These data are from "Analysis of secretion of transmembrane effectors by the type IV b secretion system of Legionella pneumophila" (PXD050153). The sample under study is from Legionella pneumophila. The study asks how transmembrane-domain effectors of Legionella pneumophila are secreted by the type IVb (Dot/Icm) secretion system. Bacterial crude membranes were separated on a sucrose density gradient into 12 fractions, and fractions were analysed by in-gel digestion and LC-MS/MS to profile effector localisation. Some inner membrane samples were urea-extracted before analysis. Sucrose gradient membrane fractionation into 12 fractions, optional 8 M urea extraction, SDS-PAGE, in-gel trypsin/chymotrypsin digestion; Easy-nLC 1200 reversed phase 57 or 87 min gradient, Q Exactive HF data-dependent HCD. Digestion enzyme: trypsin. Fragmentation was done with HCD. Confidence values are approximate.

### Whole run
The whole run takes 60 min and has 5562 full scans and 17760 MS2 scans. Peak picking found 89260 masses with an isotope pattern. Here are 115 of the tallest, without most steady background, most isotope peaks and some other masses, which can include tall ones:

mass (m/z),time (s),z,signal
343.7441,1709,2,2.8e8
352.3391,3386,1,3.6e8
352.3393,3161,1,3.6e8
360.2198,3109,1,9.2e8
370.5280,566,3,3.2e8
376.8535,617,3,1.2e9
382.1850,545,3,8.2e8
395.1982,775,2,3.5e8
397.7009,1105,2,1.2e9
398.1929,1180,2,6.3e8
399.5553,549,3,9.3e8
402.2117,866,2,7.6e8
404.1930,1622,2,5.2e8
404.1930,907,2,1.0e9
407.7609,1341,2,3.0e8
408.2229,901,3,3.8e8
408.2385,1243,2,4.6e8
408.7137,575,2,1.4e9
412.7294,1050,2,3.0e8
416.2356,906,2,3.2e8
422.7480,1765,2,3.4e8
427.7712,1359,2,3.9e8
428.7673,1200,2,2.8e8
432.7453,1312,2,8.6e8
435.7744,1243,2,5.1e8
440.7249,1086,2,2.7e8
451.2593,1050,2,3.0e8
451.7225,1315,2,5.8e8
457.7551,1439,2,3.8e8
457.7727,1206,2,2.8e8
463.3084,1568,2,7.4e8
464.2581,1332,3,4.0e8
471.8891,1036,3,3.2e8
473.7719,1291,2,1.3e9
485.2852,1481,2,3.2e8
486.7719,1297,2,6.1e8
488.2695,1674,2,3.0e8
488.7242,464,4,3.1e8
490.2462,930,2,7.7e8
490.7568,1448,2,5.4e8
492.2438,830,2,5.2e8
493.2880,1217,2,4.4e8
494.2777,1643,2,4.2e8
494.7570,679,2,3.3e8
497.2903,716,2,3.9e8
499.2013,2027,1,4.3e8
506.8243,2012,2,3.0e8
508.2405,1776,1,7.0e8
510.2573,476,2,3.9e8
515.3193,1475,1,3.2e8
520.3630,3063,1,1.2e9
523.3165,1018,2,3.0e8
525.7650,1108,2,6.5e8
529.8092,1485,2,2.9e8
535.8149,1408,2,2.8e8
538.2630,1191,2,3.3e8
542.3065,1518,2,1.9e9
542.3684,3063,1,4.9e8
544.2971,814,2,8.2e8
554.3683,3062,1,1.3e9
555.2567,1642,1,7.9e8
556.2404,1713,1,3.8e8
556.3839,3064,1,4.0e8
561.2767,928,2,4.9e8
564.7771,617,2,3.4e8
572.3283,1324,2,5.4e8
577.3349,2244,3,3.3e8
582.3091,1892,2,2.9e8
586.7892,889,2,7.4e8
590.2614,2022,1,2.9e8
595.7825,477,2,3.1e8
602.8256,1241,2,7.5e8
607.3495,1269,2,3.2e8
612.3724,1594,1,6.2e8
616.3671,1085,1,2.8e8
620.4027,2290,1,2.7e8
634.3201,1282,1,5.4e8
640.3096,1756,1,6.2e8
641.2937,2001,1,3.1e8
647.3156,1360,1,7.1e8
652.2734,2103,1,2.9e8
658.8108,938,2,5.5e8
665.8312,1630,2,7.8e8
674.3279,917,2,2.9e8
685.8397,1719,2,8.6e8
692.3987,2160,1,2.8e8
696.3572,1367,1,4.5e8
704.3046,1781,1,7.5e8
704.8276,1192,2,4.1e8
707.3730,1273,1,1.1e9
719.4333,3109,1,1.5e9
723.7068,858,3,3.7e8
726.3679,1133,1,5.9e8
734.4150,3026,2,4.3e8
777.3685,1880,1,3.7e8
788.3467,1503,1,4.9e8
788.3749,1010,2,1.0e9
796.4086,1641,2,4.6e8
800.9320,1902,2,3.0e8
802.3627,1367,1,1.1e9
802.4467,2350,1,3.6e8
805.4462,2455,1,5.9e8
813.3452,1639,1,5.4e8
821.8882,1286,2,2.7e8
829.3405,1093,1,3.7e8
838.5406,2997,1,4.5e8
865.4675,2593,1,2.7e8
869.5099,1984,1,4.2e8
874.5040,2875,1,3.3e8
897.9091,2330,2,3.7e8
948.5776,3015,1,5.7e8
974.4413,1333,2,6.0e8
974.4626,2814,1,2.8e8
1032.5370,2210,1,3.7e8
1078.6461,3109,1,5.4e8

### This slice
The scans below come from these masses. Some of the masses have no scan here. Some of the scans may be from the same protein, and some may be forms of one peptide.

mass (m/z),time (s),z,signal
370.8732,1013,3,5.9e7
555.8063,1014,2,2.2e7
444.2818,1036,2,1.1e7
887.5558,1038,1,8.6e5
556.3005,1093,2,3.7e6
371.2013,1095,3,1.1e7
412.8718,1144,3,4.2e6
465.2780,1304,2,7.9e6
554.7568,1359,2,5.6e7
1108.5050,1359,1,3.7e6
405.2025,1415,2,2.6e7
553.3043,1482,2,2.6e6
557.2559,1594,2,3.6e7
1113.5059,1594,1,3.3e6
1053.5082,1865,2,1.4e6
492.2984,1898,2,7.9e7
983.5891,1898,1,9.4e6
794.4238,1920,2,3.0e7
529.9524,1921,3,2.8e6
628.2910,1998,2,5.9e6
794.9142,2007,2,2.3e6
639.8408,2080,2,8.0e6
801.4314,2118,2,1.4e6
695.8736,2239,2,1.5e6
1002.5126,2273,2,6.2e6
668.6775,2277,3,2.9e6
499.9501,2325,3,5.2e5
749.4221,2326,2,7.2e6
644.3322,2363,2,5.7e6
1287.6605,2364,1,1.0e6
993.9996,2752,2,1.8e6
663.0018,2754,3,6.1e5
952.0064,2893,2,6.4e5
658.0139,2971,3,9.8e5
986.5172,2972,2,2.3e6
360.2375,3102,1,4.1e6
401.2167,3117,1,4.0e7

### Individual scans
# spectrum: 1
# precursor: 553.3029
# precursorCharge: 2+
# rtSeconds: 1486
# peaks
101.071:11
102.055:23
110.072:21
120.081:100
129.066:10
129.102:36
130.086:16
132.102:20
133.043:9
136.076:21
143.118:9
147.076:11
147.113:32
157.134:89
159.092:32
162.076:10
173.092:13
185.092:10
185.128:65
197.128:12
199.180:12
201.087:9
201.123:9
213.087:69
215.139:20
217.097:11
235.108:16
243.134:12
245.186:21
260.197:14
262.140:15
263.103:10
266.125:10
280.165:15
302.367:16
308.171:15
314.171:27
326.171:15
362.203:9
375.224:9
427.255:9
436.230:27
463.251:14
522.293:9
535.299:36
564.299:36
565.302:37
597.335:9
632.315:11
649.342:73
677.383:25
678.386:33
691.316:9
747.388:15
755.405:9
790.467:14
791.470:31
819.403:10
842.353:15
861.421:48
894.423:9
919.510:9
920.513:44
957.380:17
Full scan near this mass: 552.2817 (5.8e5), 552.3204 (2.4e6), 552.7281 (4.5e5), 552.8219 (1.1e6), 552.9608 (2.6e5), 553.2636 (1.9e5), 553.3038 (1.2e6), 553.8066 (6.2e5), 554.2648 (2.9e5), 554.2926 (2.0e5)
Interpretation: AVHQVNPDLL (very high)
Peak labels:
* 649.342 = b6+
* 861.421 = b8+
* 535.299 = b5+
* 436.230 = b4+
* 245.186 = y2+
* 110.072 = imm. H
* 132.102 = y1+
* 308.171 = b3+
* 632.315 = b6-NH3+
* 101.071 = imm. Q
* 143.118 = a2+

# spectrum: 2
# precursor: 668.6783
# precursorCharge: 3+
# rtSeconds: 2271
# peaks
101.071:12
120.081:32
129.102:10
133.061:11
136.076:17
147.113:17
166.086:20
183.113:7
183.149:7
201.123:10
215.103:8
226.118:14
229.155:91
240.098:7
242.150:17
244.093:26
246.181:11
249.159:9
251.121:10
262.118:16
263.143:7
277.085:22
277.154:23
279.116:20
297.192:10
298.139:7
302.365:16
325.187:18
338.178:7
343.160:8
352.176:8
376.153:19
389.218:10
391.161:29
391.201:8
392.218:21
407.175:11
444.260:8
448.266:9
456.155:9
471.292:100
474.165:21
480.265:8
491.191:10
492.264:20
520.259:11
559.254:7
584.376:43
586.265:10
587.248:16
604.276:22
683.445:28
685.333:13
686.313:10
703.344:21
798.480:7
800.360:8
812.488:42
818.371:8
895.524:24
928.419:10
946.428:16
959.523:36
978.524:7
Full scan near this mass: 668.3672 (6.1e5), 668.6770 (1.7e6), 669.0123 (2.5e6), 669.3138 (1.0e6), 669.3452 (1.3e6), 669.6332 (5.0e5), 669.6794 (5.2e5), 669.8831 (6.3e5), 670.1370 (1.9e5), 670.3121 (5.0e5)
Interpretation: QQSM[+15.9949]LVDQVM[+15.9949]EVLPGAVK (very high)
Peak labels:
* 471.292 = y5+
* 229.155 = y2-NH3+
* 584.376 = y6+
* 812.488 = y8+
* 959.523 = y9+
* 683.445 = y7+
* 244.093 = internal-DQ
* 895.524 = y9-CH4SO+
* 604.276 = b5+
* 277.085 = internal-M[+15.9949]E
* 474.165 = b4-NH3+
* 703.344 = b6+
* 376.153 = internal-VM[+15.9949]E
* 325.187 = internal-PGAV
* 147.113 = y1+
* 587.248 = b5-NH3+
* 946.428 = b8+
* 226.118 = internal-PGA
* 685.333 = b6-H2O+
* 101.071 = a1+
* 246.181 = y2+
* 491.191 = b4+
* 586.265 = b5-H2O+
* 686.313 = b6-NH3+
* 129.102 = y1-H2O+
* 928.419 = b8-H2O+
* 448.266 = y9-CH4SO++
* 480.265 = y9++
* 800.360 = b7-H2O+
* 215.103 = internal-VD
* 343.160 = internal-VDQ
* 818.371 = b7+
* 240.098 = b2-NH3+

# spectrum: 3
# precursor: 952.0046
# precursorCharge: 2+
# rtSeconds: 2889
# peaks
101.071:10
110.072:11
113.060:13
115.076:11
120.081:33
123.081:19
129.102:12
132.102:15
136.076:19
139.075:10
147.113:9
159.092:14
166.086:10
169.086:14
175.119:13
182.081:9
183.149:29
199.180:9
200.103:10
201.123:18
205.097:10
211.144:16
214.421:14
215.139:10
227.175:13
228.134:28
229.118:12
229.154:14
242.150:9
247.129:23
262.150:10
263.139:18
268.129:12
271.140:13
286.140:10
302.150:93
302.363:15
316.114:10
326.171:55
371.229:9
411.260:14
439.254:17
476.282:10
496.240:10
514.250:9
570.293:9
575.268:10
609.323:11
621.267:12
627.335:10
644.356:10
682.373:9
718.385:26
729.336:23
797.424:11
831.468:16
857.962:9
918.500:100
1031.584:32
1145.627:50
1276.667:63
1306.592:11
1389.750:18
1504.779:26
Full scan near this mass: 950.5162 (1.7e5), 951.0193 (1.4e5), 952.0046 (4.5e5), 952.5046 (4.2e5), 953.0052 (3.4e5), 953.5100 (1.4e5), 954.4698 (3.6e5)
Interpretation: TSPIDIMNISINQTLSR (very high)
Peak labels:
* 918.500 = y8+
* 1276.667 = y11+
* 326.171 = internal-PID
* 1145.627 = y10+
* 1031.584 = y9+
* 718.385 = y6+
* 1504.779 = y13+
* 1389.750 = y12+
* 439.254 = internal-PIDI
* 831.468 = y7+
* 175.119 = y1+
* 268.129 = b3-H2O+
* 609.323 = b6-H2O+
* 262.150 = y2+
* 627.335 = b6+
* 286.140 = b3+
* 496.240 = b5-H2O+
* 101.071 = imm. Q
* 476.282 = y4+
* 570.293 = internal-PIDIM
* 857.962 = y15++
* 514.250 = b5+

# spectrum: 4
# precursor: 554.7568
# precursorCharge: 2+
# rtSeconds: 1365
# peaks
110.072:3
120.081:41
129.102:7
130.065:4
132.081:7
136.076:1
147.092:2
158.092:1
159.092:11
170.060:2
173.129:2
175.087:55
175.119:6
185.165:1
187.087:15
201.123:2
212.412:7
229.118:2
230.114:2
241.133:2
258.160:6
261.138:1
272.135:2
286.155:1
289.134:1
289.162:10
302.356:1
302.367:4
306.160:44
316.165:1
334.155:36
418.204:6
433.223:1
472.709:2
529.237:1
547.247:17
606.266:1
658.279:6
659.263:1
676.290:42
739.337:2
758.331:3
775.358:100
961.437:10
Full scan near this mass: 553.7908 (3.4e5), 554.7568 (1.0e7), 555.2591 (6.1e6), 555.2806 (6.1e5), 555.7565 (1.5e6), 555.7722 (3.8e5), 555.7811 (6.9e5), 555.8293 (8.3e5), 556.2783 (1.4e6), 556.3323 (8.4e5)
Interpretation: FWVEEENR (very high)
Peak labels:
* 775.358 = y6+
* 306.160 = a2+
* 676.290 = y5+
* 120.081 = imm. F
* 334.155 = b2+
* 547.247 = y4+
* 159.092 = imm. W
* 961.437 = y7+
* 289.162 = y2+
* 658.279 = y5-H2O+
* 418.204 = y3+
* 258.160 = internal-WV-CO
* 175.119 = y1+
* 758.331 = y6-NH3+
* 272.135 = y2-NH3+
* 229.118 = internal-VE
* 201.123 = internal-VE-CO
* 472.709 = y7-NH3++
* 286.155 = internal-WV
* 433.223 = b3+
* 158.092 = y1-NH3+
* 659.263 = y5-NH3+
* 529.237 = y4-H2O+

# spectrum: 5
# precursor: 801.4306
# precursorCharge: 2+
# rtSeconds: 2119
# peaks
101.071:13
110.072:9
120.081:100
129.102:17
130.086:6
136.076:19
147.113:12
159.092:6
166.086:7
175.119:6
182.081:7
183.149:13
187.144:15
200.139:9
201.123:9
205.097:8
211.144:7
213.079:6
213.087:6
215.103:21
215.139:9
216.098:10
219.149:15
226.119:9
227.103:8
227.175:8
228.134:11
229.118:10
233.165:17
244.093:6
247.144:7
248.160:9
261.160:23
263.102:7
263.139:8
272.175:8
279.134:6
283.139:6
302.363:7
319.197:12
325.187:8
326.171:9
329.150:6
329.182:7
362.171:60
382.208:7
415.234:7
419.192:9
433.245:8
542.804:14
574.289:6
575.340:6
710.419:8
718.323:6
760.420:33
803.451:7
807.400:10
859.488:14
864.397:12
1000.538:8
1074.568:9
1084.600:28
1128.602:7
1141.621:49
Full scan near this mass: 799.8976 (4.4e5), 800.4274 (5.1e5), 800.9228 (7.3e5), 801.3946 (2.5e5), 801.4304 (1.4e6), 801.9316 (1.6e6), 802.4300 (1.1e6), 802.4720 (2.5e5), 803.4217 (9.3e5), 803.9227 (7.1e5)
Interpretation: VDFVGPQVGQE[+14.0157]LATK (high)
Peak labels:
* 120.081 = imm. F
* 362.171 = b3+
* 1141.621 = y11+
* 760.420 = y7+
* 1084.600 = y10+
* 215.103 = b2+
* 129.102 = y1-H2O+
* 219.149 = internal-FV-CO
* 542.804 = y10++
* 859.488 = y8+
* 101.071 = imm. Q
* 147.113 = y1+
* 319.197 = y3+
* 228.134 = internal-QV
* 248.160 = y2+
* 200.139 = internal-QV-CO
* 226.119 = internal-PQ
* 419.192 = internal-DFVG
* 325.187 = internal-PQV
* 263.102 = internal-DF
* 247.144 = internal-FV
* 382.208 = internal-VGPQ
* 130.086 = y1-NH3+
* 575.340 = y5+
* 283.139 = internal-GPQ

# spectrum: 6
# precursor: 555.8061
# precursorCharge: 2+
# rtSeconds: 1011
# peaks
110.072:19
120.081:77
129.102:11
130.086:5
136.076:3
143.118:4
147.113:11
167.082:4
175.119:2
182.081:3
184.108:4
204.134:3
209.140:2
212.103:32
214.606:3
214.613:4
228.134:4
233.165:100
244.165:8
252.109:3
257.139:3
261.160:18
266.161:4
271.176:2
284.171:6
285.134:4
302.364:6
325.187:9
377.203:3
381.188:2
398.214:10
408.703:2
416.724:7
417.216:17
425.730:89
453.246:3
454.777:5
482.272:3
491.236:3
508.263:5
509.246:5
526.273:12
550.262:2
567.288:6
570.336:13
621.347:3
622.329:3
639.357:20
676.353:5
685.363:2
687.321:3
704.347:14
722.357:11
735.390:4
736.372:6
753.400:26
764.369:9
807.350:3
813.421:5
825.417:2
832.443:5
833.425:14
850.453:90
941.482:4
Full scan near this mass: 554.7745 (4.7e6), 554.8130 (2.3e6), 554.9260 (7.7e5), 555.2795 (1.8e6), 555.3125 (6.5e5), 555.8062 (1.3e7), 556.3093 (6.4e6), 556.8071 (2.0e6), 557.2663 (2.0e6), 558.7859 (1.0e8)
Interpretation: FLPNIQNHK (very high)
Peak labels:
* 233.165 = a2+
* 850.453 = y7+
* 425.730 = y7++
* 120.081 = imm. F
* 212.103 = internal-PN
* 753.400 = y6+
* 639.357 = y5+
* 110.072 = imm. H
* 261.160 = b2+
* 417.216 = y7-NH3++
* 704.347 = internal-PNIQNH
* 833.425 = y7-NH3+
* 526.273 = y4+
* 147.113 = y1+
* 129.102 = y1-H2O+
* 398.214 = y3+
* 325.187 = internal-LPN
* 284.171 = y2+
* 567.288 = internal-PNIQN
* 736.372 = y6-NH3+
* 130.086 = y1-NH3+
* 509.246 = y4-NH3+
* 508.263 = y4-H2O+
* 184.108 = internal-PN-CO
* 266.161 = y2-H2O+
* 228.134 = internal-NI
* 453.246 = internal-PNIQ
* 482.272 = y8++
* 622.329 = y5-NH3+
* 252.109 = internal-NH
* 377.203 = y6++
* 381.188 = y3-NH3+

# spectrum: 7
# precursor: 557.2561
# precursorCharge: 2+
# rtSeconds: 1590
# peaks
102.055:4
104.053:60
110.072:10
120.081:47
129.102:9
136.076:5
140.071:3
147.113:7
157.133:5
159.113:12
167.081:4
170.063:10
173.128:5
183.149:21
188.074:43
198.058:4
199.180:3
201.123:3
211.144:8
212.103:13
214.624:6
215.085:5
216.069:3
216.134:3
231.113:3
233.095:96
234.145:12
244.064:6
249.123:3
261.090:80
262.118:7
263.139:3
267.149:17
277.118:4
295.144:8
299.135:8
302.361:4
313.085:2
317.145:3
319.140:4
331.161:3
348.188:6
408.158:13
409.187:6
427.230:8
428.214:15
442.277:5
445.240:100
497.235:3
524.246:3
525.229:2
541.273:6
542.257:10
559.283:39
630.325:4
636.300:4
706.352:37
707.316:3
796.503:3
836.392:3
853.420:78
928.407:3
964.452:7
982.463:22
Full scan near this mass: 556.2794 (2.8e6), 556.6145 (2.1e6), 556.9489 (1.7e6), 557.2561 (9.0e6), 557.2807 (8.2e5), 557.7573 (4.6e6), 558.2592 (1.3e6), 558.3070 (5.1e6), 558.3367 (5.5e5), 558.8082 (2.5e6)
Interpretation: MEFFNPNSK (very high)
Peak labels:
* 445.240 = y4+
* 233.095 = a2+
* 261.090 = b2+
* 853.420 = y7+
* 104.053 = imm. M
* 120.081 = imm. F
* 559.283 = y5+
* 706.352 = y6+
* 982.463 = y8+
* 267.149 = internal-FF-CO
* 428.214 = y4-NH3+
* 408.158 = b3+
* 212.103 = internal-NP
* 234.145 = y2+
* 542.257 = y5-NH3+
* 129.102 = y1-H2O+
* 299.135 = internal-PNS
* 295.144 = internal-FF
* 427.230 = y4-H2O+
* 262.118 = internal-FN
* 964.452 = y8-H2O+
* 147.113 = y1+
* 409.187 = internal-FFN
* 348.188 = y3+
* 541.273 = y5-H2O+
* 277.118 = internal-EF
* 102.055 = imm. E
* 836.392 = y7-NH3+
* 216.134 = y2-H2O+
* 249.123 = internal-EF-CO
* 331.161 = y3-NH3+

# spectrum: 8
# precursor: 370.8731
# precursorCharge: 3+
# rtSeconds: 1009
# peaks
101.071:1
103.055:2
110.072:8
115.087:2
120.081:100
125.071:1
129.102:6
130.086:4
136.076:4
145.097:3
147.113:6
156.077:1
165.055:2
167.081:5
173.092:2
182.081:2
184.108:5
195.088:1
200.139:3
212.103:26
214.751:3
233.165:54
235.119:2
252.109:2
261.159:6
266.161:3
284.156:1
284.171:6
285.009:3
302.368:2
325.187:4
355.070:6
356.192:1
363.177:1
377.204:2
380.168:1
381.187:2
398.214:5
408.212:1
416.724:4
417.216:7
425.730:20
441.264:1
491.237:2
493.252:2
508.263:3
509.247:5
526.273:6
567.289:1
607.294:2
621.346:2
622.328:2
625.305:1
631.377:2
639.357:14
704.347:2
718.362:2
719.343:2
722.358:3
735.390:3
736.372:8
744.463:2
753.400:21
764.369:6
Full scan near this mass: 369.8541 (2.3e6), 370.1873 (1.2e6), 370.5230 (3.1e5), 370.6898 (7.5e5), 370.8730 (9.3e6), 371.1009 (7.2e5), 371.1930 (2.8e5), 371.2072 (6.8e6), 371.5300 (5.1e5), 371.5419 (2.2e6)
The same neutral mass as scan 6, at another charge and at about the same time. The peaks in common include that scan's y1+, y2+, y3+, y4+, y5+, y6+, y6++ and y7++.
Interpretation: FLPNIQNHK (very high)
Peak labels:
* 120.081 = imm. F
* 233.165 = a2+
* 212.103 = internal-PN
* 753.400 = y6+
* 425.730 = y7++
* 639.357 = y5+
* 110.072 = imm. H
* 736.372 = y6-NH3+
* 417.216 = y7-NH3++
* 261.159 = b2+
* 526.273 = y4+
* 147.113 = y1+
* 284.171 = y2+
* 129.102 = y1-H2O+
* 398.214 = y3+
* 509.247 = y4-NH3+
* 184.108 = internal-PN-CO
* 325.187 = internal-LPN
* 130.086 = y1-NH3+
* 266.161 = y2-H2O+
* 508.263 = y4-H2O+
* 381.187 = y3-NH3+
* 252.109 = internal-NH
* 704.347 = internal-PNIQNH
* 622.328 = y5-NH3+
* 377.204 = y6++
* 493.252 = internal-IQNH
* 284.156 = y7+++
* 356.192 = internal-NIQ
* 380.168 = internal-QNH
* 101.071 = imm. Q
* 567.289 = internal-PNIQN

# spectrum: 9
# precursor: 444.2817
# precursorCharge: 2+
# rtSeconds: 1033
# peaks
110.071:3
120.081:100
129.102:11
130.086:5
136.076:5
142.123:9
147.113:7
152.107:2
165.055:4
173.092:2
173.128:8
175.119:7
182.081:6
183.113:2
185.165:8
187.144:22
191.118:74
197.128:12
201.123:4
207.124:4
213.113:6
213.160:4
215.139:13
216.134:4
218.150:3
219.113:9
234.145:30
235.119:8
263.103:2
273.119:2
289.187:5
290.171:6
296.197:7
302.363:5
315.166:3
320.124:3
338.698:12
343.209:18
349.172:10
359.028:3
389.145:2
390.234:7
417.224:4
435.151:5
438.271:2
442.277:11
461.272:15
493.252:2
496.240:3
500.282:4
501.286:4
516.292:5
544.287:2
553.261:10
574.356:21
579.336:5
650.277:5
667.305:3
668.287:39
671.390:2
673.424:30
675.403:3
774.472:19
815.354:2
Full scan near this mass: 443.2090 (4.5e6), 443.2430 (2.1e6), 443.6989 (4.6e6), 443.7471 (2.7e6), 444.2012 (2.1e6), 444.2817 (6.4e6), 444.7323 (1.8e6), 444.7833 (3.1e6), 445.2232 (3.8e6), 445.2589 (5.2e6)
Interpretation: ITVIATAAK (very high)
Peak labels:
* 673.424 = y7+
* 187.144 = a2+
* 574.356 = y6+
* 774.472 = y8+
* 461.272 = y5+
* 215.139 = b2+
* 197.128 = b2-H2O+
* 129.102 = y1-H2O+
* 390.234 = y4+
* 147.113 = y1+
* 296.197 = b3-H2O+
* 289.187 = y3+
* 130.086 = y1-NH3+
* 201.123 = y2-NH3+
* 218.150 = y2+
* 315.166 = internal-ATAA

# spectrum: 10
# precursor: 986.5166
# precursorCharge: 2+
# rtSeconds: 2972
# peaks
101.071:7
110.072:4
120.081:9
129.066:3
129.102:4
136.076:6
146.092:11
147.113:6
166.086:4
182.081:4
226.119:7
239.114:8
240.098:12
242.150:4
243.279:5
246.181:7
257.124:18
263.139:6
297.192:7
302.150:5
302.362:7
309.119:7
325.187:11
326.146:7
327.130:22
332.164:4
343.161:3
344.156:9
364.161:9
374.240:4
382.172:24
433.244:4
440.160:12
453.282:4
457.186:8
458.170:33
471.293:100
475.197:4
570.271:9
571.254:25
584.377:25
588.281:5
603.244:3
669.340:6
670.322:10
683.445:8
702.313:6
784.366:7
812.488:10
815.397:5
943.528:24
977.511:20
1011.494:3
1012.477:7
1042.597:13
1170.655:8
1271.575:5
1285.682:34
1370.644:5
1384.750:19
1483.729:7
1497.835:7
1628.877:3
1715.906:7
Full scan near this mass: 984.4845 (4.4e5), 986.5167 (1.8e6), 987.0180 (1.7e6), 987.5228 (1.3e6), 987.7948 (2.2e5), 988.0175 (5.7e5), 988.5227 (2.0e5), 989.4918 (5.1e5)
Relative to scan 2, the neutral mass is about 31.99 Da lighter. Recurring here: scan 2's y1+, y2+, y5+, y6+, y7+ and y8+.
Interpretation: QQSMLVDQVMEVLPGAVK (very high)
Peak labels:
* 471.293 = y5+
* 1285.682 = y12+
* 458.170 = b4-NH3+
* 584.377 = y6+
* 571.254 = b5-NH3+
* 943.528 = y9+
* 327.130 = b3-NH3+
* 977.511 = parent-H2O++
* 1384.750 = y13+
* 257.124 = b2+
* 1042.597 = y10+
* 240.098 = b2-NH3+
* 325.187 = internal-PGAV
* 670.322 = b6-NH3+
* 812.488 = y8+
* 344.156 = b3+
* 570.271 = b5-H2O+
* 683.445 = y7+
* 239.114 = b2-H2O+
* 1170.655 = y11+
* 457.186 = b4-H2O+
* 1012.477 = b9-NH3+
* 226.119 = internal-PGA
* 1483.729 = b13-H2O+
* 101.071 = a1+
* 1497.835 = y14+
* 246.181 = y2+
* 326.146 = b3-H2O+
* 784.366 = b7-H2O+
* 1715.906 = y16+
* 147.113 = y1+
* 669.340 = b6-H2O+
* 588.281 = b5+
* 1370.644 = b12-H2O+
* 1271.575 = b11-H2O+
* 129.102 = y1-H2O+
* 332.164 = internal-SML
* 374.240 = y4+
* 475.197 = b4+
* 129.066 = internal-GA
* 343.161 = internal-VDQ
* 1011.494 = b9-H2O+
* 1628.877 = y15+

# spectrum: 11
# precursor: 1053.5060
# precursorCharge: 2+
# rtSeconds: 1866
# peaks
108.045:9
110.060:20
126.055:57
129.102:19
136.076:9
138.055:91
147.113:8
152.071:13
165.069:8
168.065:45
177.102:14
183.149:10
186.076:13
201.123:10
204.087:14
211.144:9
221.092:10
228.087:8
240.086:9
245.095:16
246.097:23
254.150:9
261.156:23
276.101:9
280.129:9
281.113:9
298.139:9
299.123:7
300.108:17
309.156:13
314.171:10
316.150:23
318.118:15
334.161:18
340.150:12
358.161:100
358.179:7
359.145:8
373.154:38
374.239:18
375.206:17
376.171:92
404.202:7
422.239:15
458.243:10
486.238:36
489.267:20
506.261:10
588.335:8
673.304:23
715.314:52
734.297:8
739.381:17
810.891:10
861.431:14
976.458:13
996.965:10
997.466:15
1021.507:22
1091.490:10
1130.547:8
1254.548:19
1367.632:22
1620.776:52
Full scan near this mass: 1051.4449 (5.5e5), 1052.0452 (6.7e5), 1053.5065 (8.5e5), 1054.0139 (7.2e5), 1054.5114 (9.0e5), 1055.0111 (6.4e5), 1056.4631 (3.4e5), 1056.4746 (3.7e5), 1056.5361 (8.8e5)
Interpretation: LPM[+15.9949]QPGVLYDDSGEVDLNK (very high)
Peak labels:
* 1620.776 = y15+
* 373.154 = internal-PM[+15.9949]Q
* 486.238 = b4+
* 261.156 = y2+
* 1021.507 = parent-CH4SO++
* 1367.632 = y12+
* 489.267 = y4+
* 1254.548 = y11+
* 129.102 = y1-H2O+
* 374.239 = y3+
* 739.381 = b7+
* 422.239 = b4-CH4SO+
* 997.466 = y18++ iso1
* 861.431 = y8+
* 976.458 = y9+
* 996.965 = y18++
* 1091.490 = y10+
* 183.149 = a2+
* 810.891 = y15++
* 458.243 = a4+
* 211.144 = b2+
* 136.076 = imm. Y
* 254.150 = internal-PGV
* 147.113 = y1+
* 588.335 = y5+
* 1130.547 = b10+
* 358.179 = b3+

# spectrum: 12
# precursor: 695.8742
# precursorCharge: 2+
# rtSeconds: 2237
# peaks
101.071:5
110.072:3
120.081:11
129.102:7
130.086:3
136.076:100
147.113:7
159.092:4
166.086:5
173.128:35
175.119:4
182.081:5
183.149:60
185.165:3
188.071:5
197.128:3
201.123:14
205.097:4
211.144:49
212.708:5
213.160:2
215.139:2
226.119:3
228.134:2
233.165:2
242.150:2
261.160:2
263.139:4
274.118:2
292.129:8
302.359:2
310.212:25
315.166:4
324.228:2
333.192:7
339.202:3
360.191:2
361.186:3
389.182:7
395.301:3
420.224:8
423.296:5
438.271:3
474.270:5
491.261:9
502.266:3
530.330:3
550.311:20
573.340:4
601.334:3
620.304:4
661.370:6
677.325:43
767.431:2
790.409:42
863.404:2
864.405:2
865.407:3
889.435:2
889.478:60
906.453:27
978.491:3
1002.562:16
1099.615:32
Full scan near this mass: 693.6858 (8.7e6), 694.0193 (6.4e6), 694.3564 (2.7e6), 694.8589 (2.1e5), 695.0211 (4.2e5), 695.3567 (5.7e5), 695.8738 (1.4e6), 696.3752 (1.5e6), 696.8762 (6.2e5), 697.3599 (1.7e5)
Interpretation: AGYPIVLGEASWK (very high)
Peak labels:
* 136.076 = imm. Y
* 183.149 = internal-PI-CO
* 889.478 = y8+
* 211.144 = internal-PI
* 677.325 = y6+
* 790.409 = y7+
* 1099.615 = y10+
* 310.212 = internal-PIV
* 550.311 = y10++
* 1002.562 = y9+
* 491.261 = y4+
* 420.224 = y3+
* 292.129 = b3+
* 147.113 = y1+
* 333.192 = y2+
* 129.102 = y1-H2O+
* 389.182 = b4+
* 423.296 = internal-PIVL
* 101.071 = a2+
* 474.270 = a5+
* 159.092 = imm. W
* 573.340 = a6+
* 620.304 = y5+
* 130.086 = y1-NH3+
* 502.266 = b5+
* 601.334 = b6+
* 185.165 = internal-IV-CO
* 361.186 = a4+
* 213.160 = internal-IV
* 274.118 = b3-H2O+

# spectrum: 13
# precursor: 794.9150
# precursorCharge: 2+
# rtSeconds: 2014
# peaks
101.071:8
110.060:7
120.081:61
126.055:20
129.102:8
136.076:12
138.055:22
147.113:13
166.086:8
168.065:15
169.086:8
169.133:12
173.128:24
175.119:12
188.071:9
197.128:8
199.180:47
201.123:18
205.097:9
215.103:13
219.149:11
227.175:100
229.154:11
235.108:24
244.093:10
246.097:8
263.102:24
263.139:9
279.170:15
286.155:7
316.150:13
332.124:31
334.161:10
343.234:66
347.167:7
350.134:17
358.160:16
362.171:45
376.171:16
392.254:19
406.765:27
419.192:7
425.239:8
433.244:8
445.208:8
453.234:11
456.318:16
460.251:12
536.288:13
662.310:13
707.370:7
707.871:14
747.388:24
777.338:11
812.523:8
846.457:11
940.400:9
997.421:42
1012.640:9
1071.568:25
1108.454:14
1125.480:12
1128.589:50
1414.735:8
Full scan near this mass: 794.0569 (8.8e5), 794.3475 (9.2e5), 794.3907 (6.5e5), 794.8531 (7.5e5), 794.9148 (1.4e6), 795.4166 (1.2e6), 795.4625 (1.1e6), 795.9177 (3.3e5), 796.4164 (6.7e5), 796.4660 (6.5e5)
Against scan 5, the neutral mass is about 13.03 Da lighter. Recurring here: scan 5's b2+, b3+ and y1+. Moved by the same mass, divided by the ion's charge: scan 5's y7+ to 747.388, y8+ to 846.457, y10+ to 1071.568, y10++ to 536.288, y11+ to 1128.589.
Interpretation: VDFVGPQVGQ[+0.9840]ELATK (high)
Peak labels:
* 120.081 = imm. F
* 1128.589 = y11+
* 362.171 = b3+
* 1071.568 = y10+
* 747.388 = y7+
* 215.103 = b2+
* 147.113 = y1+
* 536.288 = y10++
* 846.457 = y8+
* 129.102 = y1-H2O+
* 101.071 = imm. Q
* 419.192 = internal-DFVG

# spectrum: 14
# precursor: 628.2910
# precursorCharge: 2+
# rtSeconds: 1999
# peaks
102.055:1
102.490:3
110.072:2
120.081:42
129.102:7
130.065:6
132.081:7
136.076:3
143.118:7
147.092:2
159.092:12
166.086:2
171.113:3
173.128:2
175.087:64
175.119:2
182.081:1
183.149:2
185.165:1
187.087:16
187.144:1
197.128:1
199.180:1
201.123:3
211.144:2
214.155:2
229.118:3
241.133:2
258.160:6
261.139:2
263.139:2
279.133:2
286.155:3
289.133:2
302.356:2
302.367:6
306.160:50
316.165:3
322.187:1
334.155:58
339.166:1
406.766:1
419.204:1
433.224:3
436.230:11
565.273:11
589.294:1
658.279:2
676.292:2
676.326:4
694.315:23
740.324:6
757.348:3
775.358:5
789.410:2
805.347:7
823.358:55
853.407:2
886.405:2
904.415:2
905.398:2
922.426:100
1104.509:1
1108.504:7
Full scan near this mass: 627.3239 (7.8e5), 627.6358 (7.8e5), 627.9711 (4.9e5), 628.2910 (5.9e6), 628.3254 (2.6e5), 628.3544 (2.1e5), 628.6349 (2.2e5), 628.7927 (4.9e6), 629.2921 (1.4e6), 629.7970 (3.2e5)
Compared with scan 4, the neutral mass is about 147.07 Da heavier. Shared peaks include scan 4's b2+ and b3+. Moved by the same mass: that scan's y1+ to 322.187 (y2+ here), y2+ to 436.230 (y3+ here), y3+ to 565.273 (y4+ here), y4+ to 694.315 (y5+ here), y5+ to 823.358 (y6+ here).
Interpretation: FWVEEENRF (very high)
Peak labels:
* 922.426 = y7+
* 334.155 = b2+
* 823.358 = y6+
* 306.160 = a2+
* 120.081 = imm. F
* 694.315 = y5+
* 159.092 = imm. W
* 565.273 = y4+
* 436.230 = y3+
* 805.347 = y6-H2O+
* 1108.504 = y8+
* 258.160 = internal-WV-CO
* 201.123 = internal-VE-CO
* 433.224 = b3+
* 229.118 = internal-VE
* 286.155 = internal-WV
* 905.398 = y7-NH3+
* 166.086 = y1+
* 904.415 = y7-H2O+
* 419.204 = y3-NH3+
* 322.187 = y2+
* 102.055 = imm. E

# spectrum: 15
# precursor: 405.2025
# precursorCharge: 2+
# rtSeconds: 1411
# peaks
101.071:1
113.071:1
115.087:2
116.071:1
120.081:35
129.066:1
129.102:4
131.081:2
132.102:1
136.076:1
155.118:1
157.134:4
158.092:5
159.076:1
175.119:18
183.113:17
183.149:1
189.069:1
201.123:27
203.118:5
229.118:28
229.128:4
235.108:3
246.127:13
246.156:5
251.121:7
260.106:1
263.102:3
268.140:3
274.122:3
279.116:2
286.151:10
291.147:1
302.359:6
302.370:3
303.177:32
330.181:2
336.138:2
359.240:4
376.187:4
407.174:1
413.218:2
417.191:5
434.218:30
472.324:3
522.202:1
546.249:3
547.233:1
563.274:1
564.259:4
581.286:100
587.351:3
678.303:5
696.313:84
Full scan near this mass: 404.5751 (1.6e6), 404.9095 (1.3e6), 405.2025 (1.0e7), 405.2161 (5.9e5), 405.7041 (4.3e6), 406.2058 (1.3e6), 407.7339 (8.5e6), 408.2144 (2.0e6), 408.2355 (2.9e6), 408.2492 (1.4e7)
Interpretation: IDFMGAR (very high)
Peak labels:
* 581.286 = y5+
* 696.313 = y6+
* 120.081 = imm. F
* 303.177 = y3+
* 434.218 = y4+
* 229.118 = b2+
* 201.123 = a2+
* 175.119 = y1+
* 286.151 = y3-NH3+
* 251.121 = internal-FM-CO
* 158.092 = y1-NH3+
* 417.191 = y4-NH3+
* 246.156 = y2+
* 678.303 = y6-H2O+
* 376.187 = b3+
* 229.128 = y2-NH3+
* 263.102 = internal-DF
* 235.108 = internal-DF-CO
* 279.116 = internal-FM
* 336.138 = internal-FMG
* 291.147 = y5++
* 407.174 = internal-FMGA
* 129.066 = internal-GA
* 260.106 = internal-MGA
* 189.069 = internal-MG
* 101.071 = internal-GA-CO

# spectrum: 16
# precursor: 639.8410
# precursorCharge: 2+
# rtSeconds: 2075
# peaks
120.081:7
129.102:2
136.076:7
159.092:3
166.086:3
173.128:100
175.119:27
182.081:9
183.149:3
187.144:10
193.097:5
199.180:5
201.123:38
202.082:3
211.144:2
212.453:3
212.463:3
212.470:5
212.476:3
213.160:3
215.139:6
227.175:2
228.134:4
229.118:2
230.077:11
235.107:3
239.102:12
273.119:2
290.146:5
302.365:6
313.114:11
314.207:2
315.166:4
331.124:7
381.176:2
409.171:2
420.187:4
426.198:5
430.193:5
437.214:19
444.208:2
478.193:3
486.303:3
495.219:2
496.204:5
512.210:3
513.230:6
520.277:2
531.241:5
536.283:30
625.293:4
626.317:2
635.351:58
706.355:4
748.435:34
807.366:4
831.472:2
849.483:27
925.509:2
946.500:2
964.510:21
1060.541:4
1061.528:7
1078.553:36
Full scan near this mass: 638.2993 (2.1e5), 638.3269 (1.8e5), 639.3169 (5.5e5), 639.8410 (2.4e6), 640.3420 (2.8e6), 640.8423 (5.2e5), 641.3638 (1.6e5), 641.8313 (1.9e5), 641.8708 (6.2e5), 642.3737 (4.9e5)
Interpretation: SLNDTIVVFDR (very high)
Peak labels:
* 173.128 = a2+
* 635.351 = y5+
* 201.123 = b2+
* 1078.553 = y9+
* 748.435 = y6+
* 536.283 = y4+
* 175.119 = y1+
* 849.483 = y7+
* 964.510 = y8+
* 437.214 = y3+
* 230.077 = internal-ND
* 313.114 = internal-NDT-H2O
* 187.144 = internal-TI-CO
* 331.124 = internal-NDT
* 120.081 = imm. F
* 1061.528 = y9-NH3+
* 513.230 = b5-H2O+
* 215.139 = internal-TI
* 290.146 = y2+
* 531.241 = b5+
* 430.193 = b4+
* 315.166 = b3+
* 420.187 = y3-NH3+
* 228.134 = internal-LN
* 1060.541 = y9-H2O+
* 213.160 = internal-IV
* 202.082 = internal-ND-CO
* 314.207 = internal-TIV
* 444.208 = internal-LNDT
* 946.500 = y8-H2O+
* 273.119 = y2-NH3+
* 831.472 = y7-H2O+
* 626.317 = b6-H2O+

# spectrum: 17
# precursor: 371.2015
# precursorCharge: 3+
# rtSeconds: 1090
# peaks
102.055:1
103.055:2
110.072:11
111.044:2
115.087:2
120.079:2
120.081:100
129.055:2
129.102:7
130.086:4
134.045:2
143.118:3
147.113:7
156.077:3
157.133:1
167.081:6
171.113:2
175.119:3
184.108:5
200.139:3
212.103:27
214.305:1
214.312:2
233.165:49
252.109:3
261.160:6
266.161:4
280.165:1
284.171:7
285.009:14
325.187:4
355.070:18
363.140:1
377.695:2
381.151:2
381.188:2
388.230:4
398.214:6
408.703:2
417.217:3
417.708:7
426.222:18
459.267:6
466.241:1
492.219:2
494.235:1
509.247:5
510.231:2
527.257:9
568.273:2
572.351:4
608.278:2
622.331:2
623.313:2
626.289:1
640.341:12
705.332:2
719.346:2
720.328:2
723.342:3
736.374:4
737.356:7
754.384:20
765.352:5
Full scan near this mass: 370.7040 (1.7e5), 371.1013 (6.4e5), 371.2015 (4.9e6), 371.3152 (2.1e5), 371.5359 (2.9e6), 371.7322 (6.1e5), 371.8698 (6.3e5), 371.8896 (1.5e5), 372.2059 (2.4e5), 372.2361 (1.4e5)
Against scan 6, the neutral mass is about 0.99 Da heavier. Recurring here: that scan's b2+, y1+, y2+ and y3+. Shifted by that mass, divided by the ion's charge: that scan's y4+ to 527.257, y5+ to 640.341, y6+ to 754.384, y6++ to 377.695, y7++ to 426.222.
Interpretation: FLPNIQ[+0.9840]NHK (very high)
Peak labels:
* 120.081 = imm. F
* 233.165 = a2+
* 212.103 = internal-PN
* 754.384 = y6+
* 426.222 = y7++
* 640.341 = y5+
* 110.072 = imm. H
* 527.257 = y4+
* 129.102 = y1-H2O+
* 147.113 = y1+
* 284.171 = y2+
* 417.708 = y7-NH3++
* 737.356 = y6-NH3+
* 398.214 = y3+
* 261.160 = b2+
* 184.108 = internal-PN-CO
* 509.247 = y4-H2O+
* 130.086 = y1-NH3+
* 266.161 = y2-H2O+
* 325.187 = internal-LPN
* 252.109 = internal-NH
* 381.188 = y3-NH3+
* 381.151 = internal-Q[+0.9840]NH
* 510.231 = y4-NH3+
* 705.332 = internal-PNIQ[+0.9840]NH
* 377.695 = y6++
* 623.313 = y5-NH3+
* 568.273 = internal-PNIQ[+0.9840]N
* 494.235 = internal-IQ[+0.9840]NH

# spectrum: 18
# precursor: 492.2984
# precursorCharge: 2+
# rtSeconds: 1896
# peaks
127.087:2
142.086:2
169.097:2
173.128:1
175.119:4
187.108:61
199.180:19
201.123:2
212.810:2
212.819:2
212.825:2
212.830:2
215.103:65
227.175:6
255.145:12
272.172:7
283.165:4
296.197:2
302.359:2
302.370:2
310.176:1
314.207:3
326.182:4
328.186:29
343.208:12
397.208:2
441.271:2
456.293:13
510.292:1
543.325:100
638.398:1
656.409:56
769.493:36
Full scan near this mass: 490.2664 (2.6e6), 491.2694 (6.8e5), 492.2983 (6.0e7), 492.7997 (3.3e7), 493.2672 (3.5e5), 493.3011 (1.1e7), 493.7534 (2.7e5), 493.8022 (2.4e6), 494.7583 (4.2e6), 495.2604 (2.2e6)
Interpretation: DVLISIAPR (very high)
Peak labels:
* 543.325 = y5+
* 215.103 = b2+
* 187.108 = a2+
* 656.409 = y6+
* 769.493 = y7+
* 328.186 = b3+
* 199.180 = internal-LI-CO
* 456.293 = y4+
* 255.145 = y2-NH3+
* 343.208 = y3+
* 272.172 = y2+
* 227.175 = internal-LI
* 175.119 = y1+
* 326.182 = y3-NH3+
* 314.207 = internal-LIS
* 201.123 = internal-IS
* 296.197 = internal-LIS-H2O
* 169.097 = internal-AP
* 441.271 = b4+
* 173.128 = internal-IS-CO
* 638.398 = y6-H2O+
* 510.292 = b5-H2O+
* 310.176 = b3-H2O+

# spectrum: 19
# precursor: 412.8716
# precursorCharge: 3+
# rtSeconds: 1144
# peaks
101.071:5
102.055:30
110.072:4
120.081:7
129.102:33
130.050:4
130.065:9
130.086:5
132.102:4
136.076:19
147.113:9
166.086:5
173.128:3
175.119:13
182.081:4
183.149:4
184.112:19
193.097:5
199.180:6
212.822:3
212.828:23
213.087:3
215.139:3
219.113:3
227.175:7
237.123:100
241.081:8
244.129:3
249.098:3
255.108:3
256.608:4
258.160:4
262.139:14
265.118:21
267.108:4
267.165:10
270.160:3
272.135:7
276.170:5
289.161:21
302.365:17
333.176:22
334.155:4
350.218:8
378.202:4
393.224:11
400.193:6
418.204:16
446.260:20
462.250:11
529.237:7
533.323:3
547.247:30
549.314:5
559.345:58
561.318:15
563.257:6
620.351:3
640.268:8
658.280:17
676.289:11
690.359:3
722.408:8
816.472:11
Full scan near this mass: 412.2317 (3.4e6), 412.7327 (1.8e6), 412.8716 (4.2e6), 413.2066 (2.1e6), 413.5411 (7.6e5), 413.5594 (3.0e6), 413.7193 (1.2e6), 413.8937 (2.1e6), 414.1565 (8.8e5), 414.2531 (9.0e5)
Relative to scan 4, this peptide measures about 128.09 Da heavier. Shared peaks include that scan's y1+, y2+, y3+, y4+ and y5+. Moved by the same mass: that scan's b2+ to 462.250 (b3+ here), b3+ to 561.318 (b4+ here).
Interpretation: KFWVEEENR (very high)
Peak labels:
* 102.055 = imm. E
* 547.247 = y4+
* 265.118 = y4-H2O++
* 289.161 = y2+
* 658.280 = y5-H2O+
* 418.204 = y3+
* 561.318 = b4+
* 175.119 = y1+
* 462.250 = b3+
* 676.289 = y5+
* 272.135 = y2-NH3+
* 529.237 = y4-H2O+
* 120.081 = imm. F
* 400.193 = y3-H2O+
* 276.170 = b2+
* 258.160 = b2-H2O+
* 533.323 = a4+
* 690.359 = b5+

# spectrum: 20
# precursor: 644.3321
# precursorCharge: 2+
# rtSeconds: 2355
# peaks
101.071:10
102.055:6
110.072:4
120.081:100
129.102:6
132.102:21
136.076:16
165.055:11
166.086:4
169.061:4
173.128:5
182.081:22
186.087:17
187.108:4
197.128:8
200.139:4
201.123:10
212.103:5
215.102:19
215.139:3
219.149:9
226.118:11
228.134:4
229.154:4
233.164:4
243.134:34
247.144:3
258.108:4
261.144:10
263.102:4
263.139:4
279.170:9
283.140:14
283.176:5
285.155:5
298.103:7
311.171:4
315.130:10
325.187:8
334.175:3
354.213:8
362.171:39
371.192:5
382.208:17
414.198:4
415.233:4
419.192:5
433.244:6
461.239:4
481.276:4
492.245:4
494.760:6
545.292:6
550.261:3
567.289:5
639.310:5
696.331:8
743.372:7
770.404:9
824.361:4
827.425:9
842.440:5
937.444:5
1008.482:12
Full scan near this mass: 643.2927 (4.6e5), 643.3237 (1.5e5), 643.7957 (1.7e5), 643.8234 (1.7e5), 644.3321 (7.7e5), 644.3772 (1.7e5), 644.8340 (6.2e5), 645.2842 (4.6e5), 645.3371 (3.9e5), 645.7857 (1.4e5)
Relative to scan 13, this peptide measures about 301.17 Da lighter. Recurring here: that scan's b2+ and b3+. Shifted by that mass: scan 13's y8+ to 545.292 (y5+ here), y10+ to 770.404 (y7+ here), y11+ to 827.425 (y8+ here).
Interpretation: VDFVGPQVGQEL (very high)
Peak labels:
* 120.081 = imm. F
* 362.171 = b3+
* 243.134 = y2-H2O+
* 132.102 = y1+
* 215.102 = b2+
* 382.208 = internal-VGPQ
* 186.087 = internal-GQ
* 283.140 = internal-GPQ
* 226.118 = internal-PQ
* 315.130 = internal-GQE
* 101.071 = imm. Q
* 261.144 = y2+
* 827.425 = y8+
* 770.404 = y7+
* 219.149 = internal-FV-CO
* 325.187 = internal-PQV
* 743.372 = b7+
* 102.055 = imm. E
* 545.292 = y5+
* 433.244 = a4+
* 639.310 = internal-PQVGQE
* 419.192 = internal-DFVG
* 285.155 = internal-QVG
* 842.440 = b8+
* 371.192 = y3-H2O+
* 187.108 = a2+
* 258.108 = internal-QE
* 414.198 = internal-VGQE
* 228.134 = internal-QV
* 263.102 = internal-DF
* 200.139 = internal-QV-CO
* 461.239 = b4+
* 334.175 = a3+
* 247.144 = internal-FV

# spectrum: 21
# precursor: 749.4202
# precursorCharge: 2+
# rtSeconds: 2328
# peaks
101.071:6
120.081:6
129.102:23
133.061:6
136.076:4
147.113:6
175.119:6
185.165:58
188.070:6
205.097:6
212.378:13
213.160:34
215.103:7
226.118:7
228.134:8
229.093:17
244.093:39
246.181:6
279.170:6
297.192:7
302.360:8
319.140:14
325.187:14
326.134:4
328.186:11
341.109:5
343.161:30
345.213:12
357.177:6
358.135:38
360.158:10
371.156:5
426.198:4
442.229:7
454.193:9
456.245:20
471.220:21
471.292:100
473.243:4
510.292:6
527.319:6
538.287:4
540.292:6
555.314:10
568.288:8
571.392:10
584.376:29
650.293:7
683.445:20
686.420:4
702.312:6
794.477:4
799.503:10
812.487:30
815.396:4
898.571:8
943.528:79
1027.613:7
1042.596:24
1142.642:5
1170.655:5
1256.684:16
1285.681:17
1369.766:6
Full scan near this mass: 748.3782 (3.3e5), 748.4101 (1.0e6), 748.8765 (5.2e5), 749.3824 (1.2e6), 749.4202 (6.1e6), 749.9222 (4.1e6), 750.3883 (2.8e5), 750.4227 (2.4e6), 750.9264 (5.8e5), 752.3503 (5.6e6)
Against scan 10, the neutral mass is about 474.19 Da lighter. Shared peaks include scan 10's y5+, y6+, y7+, y8+, y9+, y10+, y11+ and y12+.
Interpretation: LVDQVMEVLPGAVK (very high)
Peak labels:
* 471.292 = y5+
* 943.528 = y9+
* 185.165 = a2+
* 244.093 = internal-DQ
* 213.160 = b2+
* 812.487 = y8+
* 343.161 = internal-VDQ
* 584.376 = y6+
* 1042.596 = y10+
* 129.102 = y1-H2O+
* 683.445 = y7+
* 456.245 = b4+
* 1285.681 = y12+
* 325.187 = internal-PGAV
* 328.186 = b3+
* 360.158 = internal-VME
* 555.314 = b5+
* 228.134 = internal-QV
* 226.118 = internal-PGA
* 442.229 = internal-VDQV
* 215.103 = internal-VD
* 246.181 = y2+
* 527.319 = a5+
* 101.071 = imm. Q
* 147.113 = y1+
* 1170.655 = y11+
* 815.396 = b7+
* 538.287 = b5-NH3+
* 794.477 = y8-H2O+
* 473.243 = internal-MEVL

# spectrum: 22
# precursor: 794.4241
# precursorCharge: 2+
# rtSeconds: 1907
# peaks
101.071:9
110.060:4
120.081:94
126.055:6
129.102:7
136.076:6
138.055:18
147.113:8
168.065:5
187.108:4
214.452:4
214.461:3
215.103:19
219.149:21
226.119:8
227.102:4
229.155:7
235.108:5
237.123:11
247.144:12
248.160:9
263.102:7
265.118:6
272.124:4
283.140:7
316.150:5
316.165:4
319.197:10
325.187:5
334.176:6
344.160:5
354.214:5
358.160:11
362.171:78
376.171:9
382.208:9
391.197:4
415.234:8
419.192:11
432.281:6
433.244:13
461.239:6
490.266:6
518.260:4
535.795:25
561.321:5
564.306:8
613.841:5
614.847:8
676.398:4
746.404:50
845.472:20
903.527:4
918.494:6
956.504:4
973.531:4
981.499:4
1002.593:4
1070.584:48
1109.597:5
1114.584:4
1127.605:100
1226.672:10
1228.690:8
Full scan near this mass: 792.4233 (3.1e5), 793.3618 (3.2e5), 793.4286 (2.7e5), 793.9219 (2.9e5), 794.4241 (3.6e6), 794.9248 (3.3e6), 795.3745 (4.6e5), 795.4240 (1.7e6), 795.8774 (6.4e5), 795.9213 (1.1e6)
Against scan 13, this peptide measures about 0.98 Da lighter. The peaks in common include that scan's b2+, b3+ and y1+. Shifted by that mass, divided by the ion's charge: that scan's y7+ to 746.404, y8+ to 845.472, y10+ to 1070.584, y10++ to 535.795, y11+ to 1127.605.
Interpretation: VDFVGPQVGQELATK (very high)
Peak labels:
* 1127.605 = y11+
* 120.081 = imm. F
* 362.171 = b3+
* 746.404 = y7+
* 1070.584 = y10+
* 535.795 = y10++
* 219.149 = internal-FV-CO
* 845.472 = y8+
* 215.103 = b2+
* 433.244 = a4+
* 247.144 = internal-FV
* 419.192 = internal-DFVG
* 319.197 = y3+
* 1226.672 = y12+
* 101.071 = imm. Q
* 248.160 = y2+
* 382.208 = internal-VGPQ
* 564.306 = y11++
* 226.119 = internal-PQ
* 147.113 = y1+
* 129.102 = y1-H2O+
* 263.102 = internal-DF
* 283.140 = internal-GPQ
* 432.281 = y4+
* 461.239 = b4+
* 334.176 = a3+
* 490.266 = a5+
* 325.187 = internal-PQV
* 613.841 = y12++
* 561.321 = y5+
* 235.108 = internal-DF-CO
* 1109.597 = y11-H2O+
* 344.160 = b3-H2O+
* 973.531 = y9+
* 956.504 = y9-NH3+
* 187.108 = a2+
* 518.260 = b5+
Another precursor seems to contribute: DTGSPEVQVSLITSR, charge 2, m/z 794.91; its peaks: y6+ 676.398, y8+ 903.527, y9+ 1002.593, y11+ 1228.690

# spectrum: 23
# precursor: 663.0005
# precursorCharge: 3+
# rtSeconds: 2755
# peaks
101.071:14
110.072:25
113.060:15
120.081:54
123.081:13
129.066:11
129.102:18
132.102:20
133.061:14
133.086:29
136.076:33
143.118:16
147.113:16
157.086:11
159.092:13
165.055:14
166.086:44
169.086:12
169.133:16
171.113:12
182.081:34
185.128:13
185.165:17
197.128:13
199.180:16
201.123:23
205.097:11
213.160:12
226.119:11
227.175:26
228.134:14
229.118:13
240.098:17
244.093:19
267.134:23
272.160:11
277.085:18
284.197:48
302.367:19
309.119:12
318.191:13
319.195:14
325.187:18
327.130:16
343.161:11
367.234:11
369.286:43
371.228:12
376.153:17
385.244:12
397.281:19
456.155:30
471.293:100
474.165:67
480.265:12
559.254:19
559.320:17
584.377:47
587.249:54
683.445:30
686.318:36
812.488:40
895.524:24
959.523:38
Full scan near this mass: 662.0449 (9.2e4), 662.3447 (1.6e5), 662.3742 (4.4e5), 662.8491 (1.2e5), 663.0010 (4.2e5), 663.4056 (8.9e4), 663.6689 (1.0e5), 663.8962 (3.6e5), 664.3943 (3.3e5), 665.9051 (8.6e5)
Compared with scan 2, this peptide measures about 17.03 Da lighter. The peaks in common include that scan's y1+, y5+, y6+, y7+, y8+, y9+ and y9++. Shifted by that mass: that scan's b4+ to 474.165, b5+ to 587.249, b6+ to 686.318.
Interpretation: [-17.0265]-QQSM[+15.9949]LVDQVM[+15.9949]EVLPGAVK (very high)
Peak labels:
* 471.293 = y5+
* 474.165 = b4+
* 587.249 = b5+
* 584.377 = y6+
* 812.488 = y8+
* 959.523 = y9+
* 686.318 = b6+
* 683.445 = y7+
* 456.155 = b4-H2O+
* 895.524 = y9-CH4SO+
* 559.254 = a5+
* 129.102 = y1-H2O+
* 325.187 = internal-PGAV
* 376.153 = internal-VM[+15.9949]E
* 240.098 = b2+
* 327.130 = b3+
* 147.113 = y1+
* 228.134 = internal-GAV
* 101.071 = imm. Q
* 480.265 = y9++
* 309.119 = b3-H2O+
* 343.161 = internal-VDQ
* 226.119 = internal-PGA
* 367.234 = internal-VLPG

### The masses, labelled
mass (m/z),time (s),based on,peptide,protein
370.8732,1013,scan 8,FLPNIQNHK,rpmB
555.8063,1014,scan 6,FLPNIQNHK,rpmB
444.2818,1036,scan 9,ITVIATAAK,cellulase (A0AAN5T0N3)
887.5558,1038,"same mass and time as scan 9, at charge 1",ITVIATAAK,cellulase (A0AAN5T0N3)
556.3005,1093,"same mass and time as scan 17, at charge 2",FLPNIQ[+0.9840]NHK,rpmB
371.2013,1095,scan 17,FLPNIQ[+0.9840]NHK,rpmB
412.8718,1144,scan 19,KFWVEEENR,rpmB
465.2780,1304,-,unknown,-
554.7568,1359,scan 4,FWVEEENR,rpmB
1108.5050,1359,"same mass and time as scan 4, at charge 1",FWVEEENR,rpmB
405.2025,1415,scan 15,IDFMGAR,secF
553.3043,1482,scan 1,AVHQVNPDLL,cellulase (A0AAN5T0N3)
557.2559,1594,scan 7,MEFFNPNSK,secF
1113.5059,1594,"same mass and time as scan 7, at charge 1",MEFFNPNSK,secF
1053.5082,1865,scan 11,LPM[+15.9949]QPGVLYDDSGEVDLNK,cellulase (A0AAN5T0N3)
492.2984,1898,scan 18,DVLISIAPR,secF
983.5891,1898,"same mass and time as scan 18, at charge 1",DVLISIAPR,secF
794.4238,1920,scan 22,VDFVGPQVGQELATK,secF
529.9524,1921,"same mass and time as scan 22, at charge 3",VDFVGPQVGQELATK,secF
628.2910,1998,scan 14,FWVEEENRF,rpmB
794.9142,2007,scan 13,VDFVGPQVGQ[+0.9840]ELATK,secF
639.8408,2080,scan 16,SLNDTIVVFDR,secF
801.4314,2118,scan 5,VDFVGPQVGQE[+14.0157]LATK,secF
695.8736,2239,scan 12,AGYPIVLGEASWK,cellulase (A0AAN5T0N3)
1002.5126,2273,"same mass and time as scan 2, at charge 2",QQSM[+15.9949]LVDQVM[+15.9949]EVLPGAVK,secF
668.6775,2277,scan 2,QQSM[+15.9949]LVDQVM[+15.9949]EVLPGAVK,secF
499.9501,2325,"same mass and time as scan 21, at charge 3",LVDQVMEVLPGAVK,secF
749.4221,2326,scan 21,LVDQVMEVLPGAVK,secF
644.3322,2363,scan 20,VDFVGPQVGQEL,secF
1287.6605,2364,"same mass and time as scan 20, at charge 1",VDFVGPQVGQEL,secF
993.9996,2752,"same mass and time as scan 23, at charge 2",[-17.0265]-QQSM[+15.9949]LVDQVM[+15.9949]EVLPGAVK,secF
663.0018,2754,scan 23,[-17.0265]-QQSM[+15.9949]LVDQVM[+15.9949]EVLPGAVK,secF
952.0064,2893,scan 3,TSPIDIMNISINQTLSR,secF
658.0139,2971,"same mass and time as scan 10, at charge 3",QQSMLVDQVMEVLPGAVK,secF
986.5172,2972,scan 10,QQSMLVDQVMEVLPGAVK,secF
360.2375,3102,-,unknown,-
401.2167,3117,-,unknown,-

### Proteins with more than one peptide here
- Scans 1, 9, 11 and 12: 4 peptides of cellulase (JBJ86_07345, A0AAN5T0N3). These scans cover residues 103-121, 240-258 and 403-415 of its 476 residues.
- Scans 2, 3, 5, 7, 10, 13, 15, 16, 18, 20, 21, 22 and 23: 9 peptides of Protein-export membrane protein SecF (secF, Q5ZU08). These scans cover residues 1-16, 86-94, 98-115, 118-132, 197-207 and 218-234 of its 305 residues.
- Scans 4, 6, 8, 14, 17 and 19: 4 peptides of Large ribosomal subunit protein bL28 (rpmB, Q5ZY93). These scans cover residues 29-46 of its 78 residues.